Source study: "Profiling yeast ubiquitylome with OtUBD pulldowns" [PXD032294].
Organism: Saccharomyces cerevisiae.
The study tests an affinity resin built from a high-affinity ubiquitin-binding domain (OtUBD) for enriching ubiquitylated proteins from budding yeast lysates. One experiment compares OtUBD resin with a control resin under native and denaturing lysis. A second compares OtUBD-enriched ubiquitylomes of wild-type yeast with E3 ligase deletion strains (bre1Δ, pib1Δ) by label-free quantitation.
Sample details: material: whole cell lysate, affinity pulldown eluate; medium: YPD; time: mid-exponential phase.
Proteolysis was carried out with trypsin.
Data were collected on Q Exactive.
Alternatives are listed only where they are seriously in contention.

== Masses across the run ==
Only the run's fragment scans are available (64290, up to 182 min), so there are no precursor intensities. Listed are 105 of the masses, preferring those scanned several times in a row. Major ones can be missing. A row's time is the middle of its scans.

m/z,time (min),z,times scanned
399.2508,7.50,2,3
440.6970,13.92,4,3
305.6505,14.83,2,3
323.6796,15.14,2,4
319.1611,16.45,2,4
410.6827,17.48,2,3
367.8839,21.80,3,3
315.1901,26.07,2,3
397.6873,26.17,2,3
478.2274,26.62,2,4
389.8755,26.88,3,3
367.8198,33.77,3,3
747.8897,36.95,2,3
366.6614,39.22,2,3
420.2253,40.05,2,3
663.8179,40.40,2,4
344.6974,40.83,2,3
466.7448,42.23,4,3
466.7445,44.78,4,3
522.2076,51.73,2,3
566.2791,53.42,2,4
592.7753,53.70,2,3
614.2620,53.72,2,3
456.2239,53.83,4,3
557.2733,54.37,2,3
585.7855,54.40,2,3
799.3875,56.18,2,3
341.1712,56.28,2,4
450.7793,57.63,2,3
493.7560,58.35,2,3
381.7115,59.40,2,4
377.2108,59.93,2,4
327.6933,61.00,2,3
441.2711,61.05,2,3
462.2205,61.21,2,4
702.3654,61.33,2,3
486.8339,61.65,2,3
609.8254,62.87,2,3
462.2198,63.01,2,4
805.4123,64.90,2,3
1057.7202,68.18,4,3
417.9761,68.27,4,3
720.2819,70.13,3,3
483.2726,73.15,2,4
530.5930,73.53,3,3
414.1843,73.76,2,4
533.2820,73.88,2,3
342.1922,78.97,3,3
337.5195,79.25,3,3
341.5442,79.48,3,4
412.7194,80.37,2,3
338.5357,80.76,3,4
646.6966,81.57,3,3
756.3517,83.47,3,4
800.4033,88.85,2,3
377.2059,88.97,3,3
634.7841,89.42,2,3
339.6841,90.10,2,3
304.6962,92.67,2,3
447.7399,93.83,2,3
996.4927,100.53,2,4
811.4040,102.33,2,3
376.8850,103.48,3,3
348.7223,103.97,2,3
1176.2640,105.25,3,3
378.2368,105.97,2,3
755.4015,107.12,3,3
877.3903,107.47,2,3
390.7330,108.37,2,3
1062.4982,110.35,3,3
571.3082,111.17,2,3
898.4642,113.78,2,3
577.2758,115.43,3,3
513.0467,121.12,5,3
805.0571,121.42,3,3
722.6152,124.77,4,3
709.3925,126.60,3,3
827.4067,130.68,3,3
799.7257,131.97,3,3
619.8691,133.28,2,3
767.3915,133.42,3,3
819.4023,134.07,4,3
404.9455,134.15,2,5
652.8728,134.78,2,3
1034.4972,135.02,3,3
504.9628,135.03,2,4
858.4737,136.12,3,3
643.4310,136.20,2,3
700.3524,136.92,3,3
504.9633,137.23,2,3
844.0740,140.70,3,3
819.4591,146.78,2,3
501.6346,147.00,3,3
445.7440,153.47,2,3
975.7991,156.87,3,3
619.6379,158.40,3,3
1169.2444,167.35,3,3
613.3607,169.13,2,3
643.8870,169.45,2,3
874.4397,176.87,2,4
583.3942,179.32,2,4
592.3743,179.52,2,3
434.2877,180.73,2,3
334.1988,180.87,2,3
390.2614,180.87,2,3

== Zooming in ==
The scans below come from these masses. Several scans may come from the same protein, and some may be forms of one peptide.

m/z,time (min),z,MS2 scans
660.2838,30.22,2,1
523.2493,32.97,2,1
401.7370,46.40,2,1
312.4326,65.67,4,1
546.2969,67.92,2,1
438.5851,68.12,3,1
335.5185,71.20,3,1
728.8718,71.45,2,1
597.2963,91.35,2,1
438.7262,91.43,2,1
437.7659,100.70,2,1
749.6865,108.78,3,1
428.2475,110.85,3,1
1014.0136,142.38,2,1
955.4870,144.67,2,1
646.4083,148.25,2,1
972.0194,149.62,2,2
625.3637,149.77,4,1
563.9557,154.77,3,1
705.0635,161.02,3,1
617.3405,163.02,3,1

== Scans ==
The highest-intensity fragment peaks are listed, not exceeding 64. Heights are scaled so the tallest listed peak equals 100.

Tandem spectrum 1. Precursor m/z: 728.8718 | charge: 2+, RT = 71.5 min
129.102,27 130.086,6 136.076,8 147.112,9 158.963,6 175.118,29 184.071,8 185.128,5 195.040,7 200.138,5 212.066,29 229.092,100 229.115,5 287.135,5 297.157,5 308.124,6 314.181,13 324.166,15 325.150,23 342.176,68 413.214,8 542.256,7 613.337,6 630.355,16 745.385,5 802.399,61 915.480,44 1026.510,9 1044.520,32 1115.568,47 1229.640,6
Top hit: NNLAELGDQNQIK [99%]
Source protein: General negative regulator of transcription subunit 1 (CDC39, P25655)
Interpreted peaks: y1 at 147.112, y5 at 630.355, y6 at 745.385, y7 at 802.399, y8 at 915.480, y9 at 1044.520, y10 at 1115.568, b2 at 229.092, b3 at 342.176, b4 at 413.214, b5 at 542.256, y1-H2O at 129.102, y1-NH3 at 130.086, y5-NH3 at 613.337, y9-H2O at 1026.510, b2-NH3 at 212.066, b3-H2O at 324.166, b3-NH3 at 325.150, a3 at 314.181, LA internal at 185.128

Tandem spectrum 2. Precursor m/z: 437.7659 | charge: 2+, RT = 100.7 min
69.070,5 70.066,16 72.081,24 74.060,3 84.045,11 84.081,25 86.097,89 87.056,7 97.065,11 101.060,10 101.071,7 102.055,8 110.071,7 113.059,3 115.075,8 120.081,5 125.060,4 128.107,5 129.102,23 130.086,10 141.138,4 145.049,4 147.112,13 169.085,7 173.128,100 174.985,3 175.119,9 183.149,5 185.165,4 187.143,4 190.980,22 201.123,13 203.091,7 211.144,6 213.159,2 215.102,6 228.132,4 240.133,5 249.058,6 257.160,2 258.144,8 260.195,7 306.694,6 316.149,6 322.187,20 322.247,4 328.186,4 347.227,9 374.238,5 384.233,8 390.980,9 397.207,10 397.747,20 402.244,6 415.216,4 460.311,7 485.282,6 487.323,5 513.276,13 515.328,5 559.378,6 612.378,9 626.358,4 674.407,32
Top hit: SIDVLSLK [99%]
Source protein: Protein COS9 (COS9, P36034)
Interpreted peaks: y1 at 147.112, y2 at 260.195, y3 at 347.227, y4 at 460.311, y5 at 559.378, y6 at 674.407, b2 at 201.123, b3 at 316.149, b4 at 415.216, y1-H2O at 129.102, y1-NH3 at 130.086, b4-H2O at 397.207, a2 at 173.128, VL-CO internal at 185.165, VL internal at 213.159, DV internal at 215.102, IDV internal at 328.186, Imm-V at 72.081, Imm-K-NH3 at 84.081, Imm-L/I at 86.097

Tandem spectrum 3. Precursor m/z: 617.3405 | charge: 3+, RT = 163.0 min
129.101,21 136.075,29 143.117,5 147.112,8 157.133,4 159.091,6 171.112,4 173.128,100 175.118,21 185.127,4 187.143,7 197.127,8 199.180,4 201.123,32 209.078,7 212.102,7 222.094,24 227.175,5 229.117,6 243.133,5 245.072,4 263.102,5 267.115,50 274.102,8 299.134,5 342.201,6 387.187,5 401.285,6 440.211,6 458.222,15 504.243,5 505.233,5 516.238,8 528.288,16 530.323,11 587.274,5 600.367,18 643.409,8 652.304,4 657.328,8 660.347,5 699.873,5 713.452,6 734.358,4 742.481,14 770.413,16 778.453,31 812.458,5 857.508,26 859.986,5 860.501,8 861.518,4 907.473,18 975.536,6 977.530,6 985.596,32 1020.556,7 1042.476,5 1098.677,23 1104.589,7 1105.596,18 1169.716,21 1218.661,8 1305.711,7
Top hit: MYSGELAIKDVIELLR [99%]
Source protein: General negative regulator of transcription subunit 1 (CDC39, P25655)
Interpreted peaks: y1 at 175.118, y3 at 401.285, y4 at 530.323, y5 at 643.409, y6 at 742.481, y7 at 857.508, y8 at 985.596, y9 at 1098.677, y10 at 1169.716, y14++ at 778.453, y15++ at 859.986, a2 at 267.115, SGE internal at 274.102, VIE internal at 342.201, SGEL internal at 387.187, Imm-Y at 136.075

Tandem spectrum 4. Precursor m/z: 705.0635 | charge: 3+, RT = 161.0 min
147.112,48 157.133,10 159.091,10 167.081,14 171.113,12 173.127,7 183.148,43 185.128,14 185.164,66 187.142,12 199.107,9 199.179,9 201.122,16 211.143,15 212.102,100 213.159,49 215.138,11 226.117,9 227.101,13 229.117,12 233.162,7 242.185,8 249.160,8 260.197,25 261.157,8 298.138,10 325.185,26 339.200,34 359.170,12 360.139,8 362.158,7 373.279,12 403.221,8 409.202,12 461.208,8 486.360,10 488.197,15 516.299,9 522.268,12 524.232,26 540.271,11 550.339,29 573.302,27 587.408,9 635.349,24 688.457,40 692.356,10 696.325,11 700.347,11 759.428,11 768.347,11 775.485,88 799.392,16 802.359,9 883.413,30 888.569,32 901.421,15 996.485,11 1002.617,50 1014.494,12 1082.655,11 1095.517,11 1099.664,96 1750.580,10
Top hit: IVC(mmts)PIQGGSLPNLSTTLILK [99%]
Source protein: 5'-3' exoribonuclease 2 (RAT1, Q02792)
Interpreted peaks: y1 at 147.112, y2 at 260.197, y3 at 373.279, y3++ at 187.142, y4 at 486.360, y5 at 587.408, y6 at 688.457, y7 at 775.485, y8 at 888.569, y9 at 1002.617, y10 at 1099.664, y10++ at 550.339, b2 at 213.159, b3 at 362.158, b6 at 700.347, b9 at 901.421, b10 at 1014.494, y2-H2O at 242.185, b9-H2O at 883.413, b10-H2O at 996.485, a2 at 185.164, SL-CO internal at 173.127, PI-CO internal at 183.148, SL internal at 201.122, PI internal at 211.143, PN internal at 212.102, TL internal at 215.138, LPN internal at 325.185, PIQ internal at 339.200, C(mmts)PI internal at 360.139, C(mmts)PIQ internal at 488.197, PIQGGS internal at 540.271

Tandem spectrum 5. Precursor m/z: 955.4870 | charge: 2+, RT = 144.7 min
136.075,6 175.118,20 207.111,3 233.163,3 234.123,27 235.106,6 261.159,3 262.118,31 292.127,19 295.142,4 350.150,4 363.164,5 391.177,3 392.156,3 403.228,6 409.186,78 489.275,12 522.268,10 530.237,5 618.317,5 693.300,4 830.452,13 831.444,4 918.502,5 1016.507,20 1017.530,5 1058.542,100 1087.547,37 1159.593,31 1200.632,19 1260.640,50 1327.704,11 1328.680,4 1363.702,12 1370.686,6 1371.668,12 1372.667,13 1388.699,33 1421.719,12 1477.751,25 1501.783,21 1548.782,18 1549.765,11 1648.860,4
Top hit: NFFLQTTPETLESNLR [99%]
Source protein: General negative regulator of transcription subunit 1 (CDC39, P25655)
Interpreted peaks: y1 at 175.118, y4 at 489.275, y5 at 618.317, y9 at 1058.542, y10 at 1159.593, y11 at 1260.640, y12 at 1388.699, y13 at 1501.783, y14 at 1648.860, b2 at 262.118, b3 at 409.186, b4 at 522.268, y12-H2O at 1370.686, y12-NH3 at 1371.668, b3-H2O at 391.177, b3-NH3 at 392.156, a2 at 234.123, FL-CO internal at 233.163, FL internal at 261.159, FF internal at 295.142, y12-NH3 13C at 1372.667

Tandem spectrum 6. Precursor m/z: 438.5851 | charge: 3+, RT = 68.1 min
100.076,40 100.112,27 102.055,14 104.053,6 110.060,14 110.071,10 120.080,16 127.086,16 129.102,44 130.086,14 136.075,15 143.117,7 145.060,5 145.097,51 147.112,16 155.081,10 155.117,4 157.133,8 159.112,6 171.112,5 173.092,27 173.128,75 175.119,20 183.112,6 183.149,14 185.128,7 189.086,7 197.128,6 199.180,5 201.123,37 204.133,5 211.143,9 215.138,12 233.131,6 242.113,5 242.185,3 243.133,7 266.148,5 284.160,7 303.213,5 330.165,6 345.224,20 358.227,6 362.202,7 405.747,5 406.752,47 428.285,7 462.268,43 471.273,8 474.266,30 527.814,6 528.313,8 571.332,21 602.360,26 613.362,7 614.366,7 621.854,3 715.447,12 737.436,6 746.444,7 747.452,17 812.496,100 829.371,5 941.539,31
Top hit: ATSIEPLKEGIR [99%]
Source protein: General negative regulator of transcription subunit 1 (CDC39, P25655)
Interpreted peaks: y1 at 175.119, y3 at 345.224, y4 at 474.266, y5 at 602.360, y6 at 715.447, y6++ at 358.227, y7 at 812.496, y7++ at 406.752, y8 at 941.539, y8++ at 471.273, y9++ at 527.814, y10++ at 571.332, y11++ at 621.854, b2 at 173.092, y8-H2O++ at 462.268, b2-H2O at 155.081, b3-H2O at 242.113, a2 at 145.097, GI-CO internal at 143.117, GI internal at 171.112, SI-CO internal at 173.128, SI-H2O internal at 183.112, PL-CO internal at 183.149, TS internal at 189.086, SI internal at 201.123, PL internal at 211.143, IE-CO internal at 215.138, LK internal at 242.185, IE internal at 243.133, SIE internal at 330.165, Imm-E at 102.055, y9++ 13C at 528.313

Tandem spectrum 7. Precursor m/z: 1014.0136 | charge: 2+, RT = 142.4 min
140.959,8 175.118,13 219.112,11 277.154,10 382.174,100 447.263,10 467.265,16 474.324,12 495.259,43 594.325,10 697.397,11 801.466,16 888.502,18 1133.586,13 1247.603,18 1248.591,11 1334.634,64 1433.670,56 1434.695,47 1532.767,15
Top hit: FAYLVVSDEDSPTETLLK [99%]
Source protein: Serine/threonine-protein phosphatase 4 regulatory subunit 3 (PSY2, P40164)
Interpreted peaks: y4 at 474.324, y7 at 801.466, y8 at 888.502, y11 at 1247.603, y12 at 1334.634, y14 at 1532.767, b2 at 219.112, b3 at 382.174, b4 at 495.259, b5 at 594.325, a4 at 467.265, YL internal at 277.154

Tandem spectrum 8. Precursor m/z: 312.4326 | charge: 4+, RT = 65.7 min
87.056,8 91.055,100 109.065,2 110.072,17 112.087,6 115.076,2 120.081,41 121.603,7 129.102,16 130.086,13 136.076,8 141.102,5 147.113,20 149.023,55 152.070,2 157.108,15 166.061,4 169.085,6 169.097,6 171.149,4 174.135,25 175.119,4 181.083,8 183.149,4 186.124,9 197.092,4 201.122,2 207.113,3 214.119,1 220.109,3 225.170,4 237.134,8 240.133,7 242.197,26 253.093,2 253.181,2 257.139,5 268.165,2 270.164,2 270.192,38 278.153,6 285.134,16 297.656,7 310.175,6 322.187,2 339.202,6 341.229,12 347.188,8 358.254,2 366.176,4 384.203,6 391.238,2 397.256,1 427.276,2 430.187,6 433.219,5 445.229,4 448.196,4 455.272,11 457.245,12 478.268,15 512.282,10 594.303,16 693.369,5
Top hit: RIANVVHFYK [99%]
Source protein: ATP synthase subunit f, mitochondrial (ATP17, Q06405)
Interpreted peaks: y1 at 147.113, y2 at 310.175, y3 at 457.245, y4 at 594.303, y4++ at 297.656, y5 at 693.369, y5++ at 347.188, b2 at 270.192, b3 at 341.229, b4 at 455.272, y1-H2O at 129.102, y1-NH3 at 130.086, y7-NH3++ at 445.229, a2 at 242.197, a4 at 427.276, VHF internal at 384.203, HFY internal at 448.196, Imm-N at 87.056, Imm-H at 110.072, Imm-R-NH3 at 112.087, Imm-F at 120.081, Imm-Y at 136.076

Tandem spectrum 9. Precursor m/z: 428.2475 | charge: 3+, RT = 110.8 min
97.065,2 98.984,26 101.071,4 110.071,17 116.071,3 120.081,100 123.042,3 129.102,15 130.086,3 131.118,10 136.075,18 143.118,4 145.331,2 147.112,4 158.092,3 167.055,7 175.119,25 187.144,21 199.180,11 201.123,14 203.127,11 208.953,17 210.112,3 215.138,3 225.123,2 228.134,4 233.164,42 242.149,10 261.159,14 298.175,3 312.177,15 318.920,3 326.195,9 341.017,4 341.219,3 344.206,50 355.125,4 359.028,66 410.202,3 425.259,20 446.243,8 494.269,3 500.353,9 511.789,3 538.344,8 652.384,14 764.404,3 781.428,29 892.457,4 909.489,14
Top hit: FLLQENLLHR [99%]
Source protein: General negative regulator of transcription subunit 1 (CDC39, P25655)
Interpreted peaks: y1 at 175.119, y2 at 312.177, y3 at 425.259, y4 at 538.344, y5 at 652.384, y6 at 781.428, y7 at 909.489, y8++ at 511.789, b2 at 261.159, y1-NH3 at 158.092, y6-NH3 at 764.404, y7-NH3 at 892.457, y7-H2O++ at 446.243, a2 at 233.164, NL internal at 228.134, LQ internal at 242.149, NLL internal at 341.219, Imm-Q at 101.071, Imm-H at 110.071, Imm-F at 120.081

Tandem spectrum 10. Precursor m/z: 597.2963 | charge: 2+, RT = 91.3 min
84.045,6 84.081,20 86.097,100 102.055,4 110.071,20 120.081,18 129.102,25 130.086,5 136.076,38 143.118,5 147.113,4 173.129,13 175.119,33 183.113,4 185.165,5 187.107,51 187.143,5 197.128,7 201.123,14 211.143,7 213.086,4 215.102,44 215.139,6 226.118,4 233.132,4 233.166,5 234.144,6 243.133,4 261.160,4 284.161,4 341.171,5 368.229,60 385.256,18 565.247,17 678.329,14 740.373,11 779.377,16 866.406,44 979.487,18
Top hit: DVISTITDDSK [99%]
Source protein: General negative regulator of transcription subunit 1 (CDC39, P25655)
Interpreted peaks: y1 at 147.113, y2 at 234.144, y5 at 565.247, y6 at 678.329, y7 at 779.377, y8 at 866.406, y9 at 979.487, b2 at 215.102, y1-H2O at 129.102, y1-NH3 at 130.086, a2 at 187.107, IS-CO internal at 173.129, IS-H2O internal at 183.113, TI-CO internal at 187.143, TI-H2O internal at 197.128, IS internal at 201.123, TI internal at 215.139, Imm-K-NH3 at 84.081, Imm-L/I at 86.097

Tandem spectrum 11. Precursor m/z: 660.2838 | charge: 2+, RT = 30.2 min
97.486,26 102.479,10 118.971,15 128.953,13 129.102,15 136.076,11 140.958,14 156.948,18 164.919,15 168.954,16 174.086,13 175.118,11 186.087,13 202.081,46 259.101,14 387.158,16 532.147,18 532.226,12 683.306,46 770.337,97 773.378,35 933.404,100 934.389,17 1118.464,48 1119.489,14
Top hit: NSGQYSGNSYSR [99%]
Source protein: 5'-3' exoribonuclease 2 (RAT1, Q02792)
Interpreted peaks: y1 at 175.118, y6 at 683.306, y7 at 770.337, y8 at 933.404, y10 at 1118.464, b2 at 202.081, b3 at 259.101, b4 at 387.158, a2 at 174.086, GQ internal at 186.087, Imm-Y at 136.076

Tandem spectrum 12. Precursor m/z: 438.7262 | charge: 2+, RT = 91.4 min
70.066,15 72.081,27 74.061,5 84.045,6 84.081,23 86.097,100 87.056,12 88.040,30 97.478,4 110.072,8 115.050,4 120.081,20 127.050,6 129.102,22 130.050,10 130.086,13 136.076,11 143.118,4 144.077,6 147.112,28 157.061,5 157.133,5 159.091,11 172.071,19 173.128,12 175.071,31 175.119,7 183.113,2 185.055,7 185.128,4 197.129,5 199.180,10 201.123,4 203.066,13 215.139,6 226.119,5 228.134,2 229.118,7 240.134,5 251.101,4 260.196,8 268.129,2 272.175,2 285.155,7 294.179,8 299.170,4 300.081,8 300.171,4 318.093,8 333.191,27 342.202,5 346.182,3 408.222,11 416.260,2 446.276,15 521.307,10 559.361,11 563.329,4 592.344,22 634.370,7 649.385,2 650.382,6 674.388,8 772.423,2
Top hit: DSDLLWK [99%]
Source protein: Ceramide synthase LAG1 (LAG1, P38703)
Interpreted peaks: y1 at 147.112, y2 at 333.191, y3 at 446.276, y4 at 559.361, y5 at 674.388, b2 at 203.066, b3 at 318.093, y1-H2O at 129.102, y1-NH3 at 130.086, b2-H2O at 185.055, b3-H2O at 300.081, a1 at 88.040, a2 at 175.071, DL-CO internal at 201.123, DL internal at 229.118, LW-CO internal at 272.175, LW internal at 300.171, DLL internal at 342.202, Imm-K-NH3 at 84.081, Imm-L/I at 86.097, Imm-W at 159.091
Likely interfering peptide: NGLALNFK/2 at m/z 438.75, with b2 at 172.071, b3 at 285.155, y2 at 294.179, y3 at 408.222, y4 at 521.307, y5 at 592.344

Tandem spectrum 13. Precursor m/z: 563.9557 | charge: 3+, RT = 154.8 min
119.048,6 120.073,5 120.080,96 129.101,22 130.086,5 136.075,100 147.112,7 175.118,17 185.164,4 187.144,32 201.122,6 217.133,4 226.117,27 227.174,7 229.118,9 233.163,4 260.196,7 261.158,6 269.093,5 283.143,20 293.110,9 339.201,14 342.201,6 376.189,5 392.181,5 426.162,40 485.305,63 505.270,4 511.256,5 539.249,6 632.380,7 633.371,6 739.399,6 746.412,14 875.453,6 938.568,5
Top hit: FYDLLYENFPQIK [99%]
Source protein: Pantothenate kinase CAB1 (CAB1, Q04430)
Interpreted peaks: y1 at 147.112, y2 at 260.196, y4 at 485.305, y5 at 632.380, y6 at 746.412, y7 at 875.453, b3 at 426.162, b4 at 539.249, y1-H2O at 129.101, y1-NH3 at 130.086, y8-NH3++ at 511.256, a2 at 283.143, DL-CO internal at 201.122, PQ internal at 226.117, LL internal at 227.174, DL internal at 229.118, YE internal at 293.110, PQI internal at 339.201, DLL internal at 342.201, YDL internal at 392.181, Imm-F at 120.080, Imm-Y at 136.075

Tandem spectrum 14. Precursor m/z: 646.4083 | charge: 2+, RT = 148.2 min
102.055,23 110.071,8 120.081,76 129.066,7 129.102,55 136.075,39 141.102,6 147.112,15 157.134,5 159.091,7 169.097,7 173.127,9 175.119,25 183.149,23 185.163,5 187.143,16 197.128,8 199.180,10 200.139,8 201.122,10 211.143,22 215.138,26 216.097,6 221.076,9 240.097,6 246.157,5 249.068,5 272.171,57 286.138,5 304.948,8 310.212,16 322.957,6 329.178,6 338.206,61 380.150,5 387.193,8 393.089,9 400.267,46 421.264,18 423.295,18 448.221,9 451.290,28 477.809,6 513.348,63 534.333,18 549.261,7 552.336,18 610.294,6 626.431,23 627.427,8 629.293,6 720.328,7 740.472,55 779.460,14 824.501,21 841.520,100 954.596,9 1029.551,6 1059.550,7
Top hit: (pyro)-QILLTNIIKPR [99%]
Source protein: Uncharacterized membrane protein YJR124C (YJR124C, P47159)
Interpreted peaks: y1 at 175.119, y2 at 272.171, y3 at 400.267, y4 at 513.348, y5 at 626.431, y6 at 740.472, y7 at 841.520, y7++ at 421.264, y8 at 954.596, y8++ at 477.809, b3 at 338.206, b4 at 451.290, b5 at 552.336, b7 at 779.460, y7-NH3 at 824.501, a2 at 197.128, a3 at 310.212, a4 at 423.295, LT-CO internal at 187.143, LT internal at 215.138, TN internal at 216.097, LTN internal at 329.178

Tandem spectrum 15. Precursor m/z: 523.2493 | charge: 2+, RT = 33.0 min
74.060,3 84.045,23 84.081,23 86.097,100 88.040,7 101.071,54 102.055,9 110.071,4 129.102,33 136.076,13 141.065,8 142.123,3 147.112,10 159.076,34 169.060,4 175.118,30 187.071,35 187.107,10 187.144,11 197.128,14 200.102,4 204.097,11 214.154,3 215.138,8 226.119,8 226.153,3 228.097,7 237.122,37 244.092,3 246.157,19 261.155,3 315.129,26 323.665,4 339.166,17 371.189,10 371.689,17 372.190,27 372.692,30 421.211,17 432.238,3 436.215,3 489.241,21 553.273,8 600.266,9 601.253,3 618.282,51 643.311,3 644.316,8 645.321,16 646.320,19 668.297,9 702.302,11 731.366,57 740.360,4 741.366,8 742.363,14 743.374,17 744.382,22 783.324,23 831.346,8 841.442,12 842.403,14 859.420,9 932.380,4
Top hit: DAQIENEAR [99%]
Source protein: 5'-3' exoribonuclease 2 (RAT1, Q02792)
Interpreted peaks: y1 at 175.118, y2 at 246.157, y4 at 489.241, y5 at 618.282, y6 at 731.366, y7 at 859.420, b2 at 187.071, b3 at 315.129, y5-H2O at 600.266, y5-NH3 at 601.253, y7-NH3 at 842.403, y7-H2O++ at 421.211, b2-H2O at 169.060, a1 at 88.040, a2 at 159.076, AQ internal at 200.102, EN internal at 244.092, QIE internal at 371.189, Imm-E-H2O at 84.045, Imm-L/I at 86.097, Imm-Q at 101.071, Imm-E at 102.055

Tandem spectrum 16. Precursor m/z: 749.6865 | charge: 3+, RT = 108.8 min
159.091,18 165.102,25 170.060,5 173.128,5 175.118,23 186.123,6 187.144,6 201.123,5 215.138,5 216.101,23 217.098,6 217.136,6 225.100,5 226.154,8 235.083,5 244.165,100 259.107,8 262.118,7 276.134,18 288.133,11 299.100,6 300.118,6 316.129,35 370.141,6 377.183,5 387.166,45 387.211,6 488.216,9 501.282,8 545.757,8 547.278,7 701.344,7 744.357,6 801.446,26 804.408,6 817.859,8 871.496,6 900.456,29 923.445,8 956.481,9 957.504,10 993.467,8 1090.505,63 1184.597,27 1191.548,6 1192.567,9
Top hit: WEAIISGPSDTPYENHQFR [90%]
Source protein: Ubiquitin-conjugating enzyme E2-21 kDa (PEX4, P29340)
Interpreted peaks: y1 at 175.118, y5 at 701.344, y7 at 993.467, y8 at 1090.505, y8++ at 545.757, y9 at 1191.548, y14++ at 817.859, b2 at 316.129, b3 at 387.166, y7-H2O++ at 488.216, a2 at 288.133, PSD internal at 300.118, Imm-W at 159.091

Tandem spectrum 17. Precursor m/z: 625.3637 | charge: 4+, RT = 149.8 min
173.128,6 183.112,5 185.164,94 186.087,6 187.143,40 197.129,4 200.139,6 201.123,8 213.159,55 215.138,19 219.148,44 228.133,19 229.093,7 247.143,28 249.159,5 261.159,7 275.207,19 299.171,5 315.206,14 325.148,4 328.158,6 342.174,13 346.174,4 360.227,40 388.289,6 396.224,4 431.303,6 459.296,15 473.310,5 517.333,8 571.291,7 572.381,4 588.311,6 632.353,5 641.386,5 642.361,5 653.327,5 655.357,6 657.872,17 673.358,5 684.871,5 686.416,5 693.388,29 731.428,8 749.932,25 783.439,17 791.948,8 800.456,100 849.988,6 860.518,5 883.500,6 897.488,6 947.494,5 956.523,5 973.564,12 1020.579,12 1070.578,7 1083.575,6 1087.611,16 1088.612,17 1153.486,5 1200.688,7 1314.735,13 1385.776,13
Top hit: VLFVLNNVTLANLNNKVDELKK [99%]
Source protein: General negative regulator of transcription subunit 1 (CDC39, P25655)
Interpreted peaks: y2 at 275.207, y3 at 388.289, y4 at 517.333, y5 at 632.353, y6 at 731.428, y8 at 973.564, y9 at 1087.611, y10 at 1200.688, y11 at 1314.735, y11++ at 657.872, y12 at 1385.776, y12++ at 693.388, y13++ at 749.932, y15++ at 849.988, y18++ at 1020.579, b2 at 213.159, b3 at 360.227, b4 at 459.296, b5 at 572.381, b6 at 686.416, b7 at 800.456, y9-NH3 at 1070.578, y12-NH3++ at 684.871, y14-NH3++ at 791.948, b7-NH3 at 783.439, a2 at 185.164, a4 at 431.303, VT-CO internal at 173.128, VT-H2O internal at 183.112, AN internal at 186.087, TL-CO internal at 187.143, TL-H2O internal at 197.129, LN-CO internal at 200.139, VT internal at 201.123, TL internal at 215.138, FV-CO internal at 219.148, LN internal at 228.133, NN internal at 229.093, FV internal at 247.143, LF internal at 261.159, LAN internal at 299.171, NNV internal at 328.158, LNN internal at 342.174, LFVL internal at 473.310, y9 13C at 1088.612

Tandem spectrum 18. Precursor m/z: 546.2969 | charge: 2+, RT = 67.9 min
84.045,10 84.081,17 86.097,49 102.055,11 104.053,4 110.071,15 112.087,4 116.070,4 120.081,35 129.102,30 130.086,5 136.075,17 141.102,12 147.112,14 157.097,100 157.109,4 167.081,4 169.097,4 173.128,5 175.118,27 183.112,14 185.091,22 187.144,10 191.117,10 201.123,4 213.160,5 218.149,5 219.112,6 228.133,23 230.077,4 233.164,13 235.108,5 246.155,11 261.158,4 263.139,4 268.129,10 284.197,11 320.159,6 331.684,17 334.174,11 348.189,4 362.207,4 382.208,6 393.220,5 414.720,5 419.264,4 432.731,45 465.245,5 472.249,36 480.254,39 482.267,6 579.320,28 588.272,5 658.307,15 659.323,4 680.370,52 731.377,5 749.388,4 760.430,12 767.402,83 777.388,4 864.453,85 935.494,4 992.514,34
Top hit: VGAPSTVSFAR [99%]
Source protein: mRNA-binding protein PUF2 (PUF2, Q12221)
Interpreted peaks: y1 at 175.118, y2 at 246.155, y3 at 393.220, y4 at 480.254, y5 at 579.320, y6 at 680.370, y7 at 767.402, y8 at 864.453, y8++ at 432.731, y9 at 935.494, y10 at 992.514, b2 at 157.097, b3 at 228.133, y1-H2O at 157.109, y6-H2O++ at 331.684, y7-H2O at 749.388, a2 at 129.102, AP-CO internal at 141.102, PS-H2O internal at 167.081, AP internal at 169.097, TV-CO internal at 173.128, TV-H2O internal at 183.112, PS internal at 185.091, FA-CO internal at 191.117, TV internal at 201.123, FA internal at 219.112, SF internal at 235.108, VSF internal at 334.174, Imm-R-NH3 at 112.087, Imm-F at 120.081

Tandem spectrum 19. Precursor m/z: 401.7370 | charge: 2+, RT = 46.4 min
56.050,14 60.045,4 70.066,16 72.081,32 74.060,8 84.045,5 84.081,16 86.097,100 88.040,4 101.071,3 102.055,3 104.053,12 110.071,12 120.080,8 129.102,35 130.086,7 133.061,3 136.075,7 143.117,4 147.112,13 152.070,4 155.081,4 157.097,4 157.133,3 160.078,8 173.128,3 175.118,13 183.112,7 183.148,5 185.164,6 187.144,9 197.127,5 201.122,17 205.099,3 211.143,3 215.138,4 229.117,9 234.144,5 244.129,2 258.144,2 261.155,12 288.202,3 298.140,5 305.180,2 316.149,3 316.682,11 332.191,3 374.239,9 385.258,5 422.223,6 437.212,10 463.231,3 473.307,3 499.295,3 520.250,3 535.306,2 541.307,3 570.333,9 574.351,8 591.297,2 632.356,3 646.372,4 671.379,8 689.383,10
Top hit: LDTVINK [99%]
Source protein: General negative regulator of transcription subunit 1 (CDC39, P25655)
Interpreted peaks: y1 at 147.112, y2 at 261.155, y3 at 374.239, y4 at 473.307, y5 at 574.351, y6 at 689.383, b2 at 229.117, y1-H2O at 129.102, y1-NH3 at 130.086, y2-NH3 at 244.129, y6-H2O at 671.379, a2 at 201.122, DTV-H2O internal at 298.140, DTV internal at 316.149, Imm-V at 72.081, Imm-T at 74.060, Imm-K-NH3 at 84.081, Imm-L/I at 86.097, Imm-D at 88.040

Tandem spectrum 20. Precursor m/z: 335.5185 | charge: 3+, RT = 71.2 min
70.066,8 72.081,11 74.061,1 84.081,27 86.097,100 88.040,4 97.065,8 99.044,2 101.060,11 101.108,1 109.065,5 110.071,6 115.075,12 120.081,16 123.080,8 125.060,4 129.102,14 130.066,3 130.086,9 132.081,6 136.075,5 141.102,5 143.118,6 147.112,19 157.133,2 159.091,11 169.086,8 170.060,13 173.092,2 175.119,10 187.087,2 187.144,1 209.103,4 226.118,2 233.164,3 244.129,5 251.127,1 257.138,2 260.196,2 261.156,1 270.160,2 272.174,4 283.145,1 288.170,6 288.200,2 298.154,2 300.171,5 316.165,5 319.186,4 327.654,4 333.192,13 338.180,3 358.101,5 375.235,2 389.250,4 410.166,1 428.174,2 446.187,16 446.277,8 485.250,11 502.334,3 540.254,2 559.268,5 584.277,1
Against scan 12, this peptide measures about 128.10 Da heavier. Recurring here: scan 12's y1, y2 and y3. Moved by the same mass: that scan's b3 to 446.187 (b4 here).
Top hit: KDSDLLWK [99%]
Source protein: Ceramide synthase LAG1 (LAG1, P38703)
Interpreted peaks: y1 at 147.112, y1++ at 74.061, y2 at 333.192, y3 at 446.277, b2 at 244.129, b4 at 446.187, b5 at 559.268, y1-H2O at 129.102, y1-NH3 at 130.086, y2-NH3 at 316.165, b2-H2O at 226.118, b4-H2O at 428.174, a1 at 101.108, LW-CO internal at 272.174, LW internal at 300.171, Imm-K-NH3 at 84.081, Imm-L/I at 86.097, Imm-D at 88.040, Imm-W at 159.091

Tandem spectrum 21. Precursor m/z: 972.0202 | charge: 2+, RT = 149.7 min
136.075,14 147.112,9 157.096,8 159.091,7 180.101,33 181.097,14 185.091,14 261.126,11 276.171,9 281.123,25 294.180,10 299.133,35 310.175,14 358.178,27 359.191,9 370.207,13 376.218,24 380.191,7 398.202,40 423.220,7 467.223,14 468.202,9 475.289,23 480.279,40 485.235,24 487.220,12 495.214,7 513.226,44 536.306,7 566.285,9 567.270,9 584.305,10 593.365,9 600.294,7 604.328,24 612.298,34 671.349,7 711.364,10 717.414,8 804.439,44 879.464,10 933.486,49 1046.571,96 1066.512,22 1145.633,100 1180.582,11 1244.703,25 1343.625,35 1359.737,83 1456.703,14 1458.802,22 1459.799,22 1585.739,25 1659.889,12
Top hit: VSPSNVDVVLESLEVQTK [99%]
Source protein: General negative regulator of transcription subunit 1 (CDC39, P25655)
Interpreted peaks: y1 at 147.112, y3 at 376.218, y4 at 475.289, y5 at 604.328, y6 at 717.414, y7 at 804.439, y8 at 933.486, y9 at 1046.571, y10 at 1145.633, y11 at 1244.703, y12 at 1359.737, y13 at 1458.802, y15 at 1659.889, b5 at 485.235, b6 at 584.305, y3-NH3 at 359.191, b5-H2O at 467.223, b5-NH3 at 468.202, b6-H2O at 566.285, b6-NH3 at 567.270, b9-H2O at 879.464, SP-CO internal at 157.096, SP internal at 185.091, PSN-H2O internal at 281.123, PSN internal at 299.133, PSNV internal at 398.202, PSNVD internal at 513.226, PSNVDV internal at 612.298, y13 13C at 1459.799

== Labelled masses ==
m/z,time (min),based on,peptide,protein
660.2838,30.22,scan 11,NSGQYSGNSYSR,RAT1
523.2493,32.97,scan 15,DAQIENEAR,RAT1
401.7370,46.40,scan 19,LDTVINK,CDC39
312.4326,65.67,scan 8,RIANVVHFYK,ATP17
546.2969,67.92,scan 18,VGAPSTVSFAR,PUF2
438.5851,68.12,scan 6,ATSIEPLKEGIR,CDC39
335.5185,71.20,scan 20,KDSDLLWK,LAG1
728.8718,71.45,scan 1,NNLAELGDQNQIK,CDC39
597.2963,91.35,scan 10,DVISTITDDSK,CDC39
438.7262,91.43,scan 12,DSDLLWK,LAG1
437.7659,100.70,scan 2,SIDVLSLK,COS9
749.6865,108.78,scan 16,WEAIISGPSDTPYENHQFR,PEX4
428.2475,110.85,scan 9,FLLQENLLHR,CDC39
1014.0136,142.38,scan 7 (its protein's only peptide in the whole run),FAYLVVSDEDSPTETLLK,PSY2 (rests on one peptide)
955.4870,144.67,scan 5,NFFLQTTPETLESNLR,CDC39
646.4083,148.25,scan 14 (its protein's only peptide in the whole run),(pyro)-QILLTNIIKPR,YJR124C (rests on one peptide)
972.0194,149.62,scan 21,VSPSNVDVVLESLEVQTK,CDC39
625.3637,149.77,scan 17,VLFVLNNVTLANLNNKVDELKK,CDC39
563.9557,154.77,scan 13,FYDLLYENFPQIK,CAB1
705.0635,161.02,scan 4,IVC(mmts)PIQGGSLPNLSTTLILK,RAT1
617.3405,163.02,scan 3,MYSGELAIKDVIELLR,CDC39

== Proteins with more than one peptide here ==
- Scans 1, 3, 5, 6, 9, 10, 17, 19 and 21: 9 peptides of General negative regulator of transcription subunit 1 (CDC39, P25655). These scans cover residues 83-92, 171-186, 429-439, 468-474, 503-520, 608-623, 789-810, 1154-1165 and 1385-1397 of its 2108 residues.
- Scans 4, 11 and 15: 3 peptides of 5'-3' exoribonuclease 2 (RAT1, Q02792). These scans cover residues 123-131, 826-845 and 980-991 of its 1006 residues.
- Scans 12 and 20: 2 peptides of Ceramide synthase LAG1 (LAG1, P38703). These scans cover residues 63-70 of its 411 residues.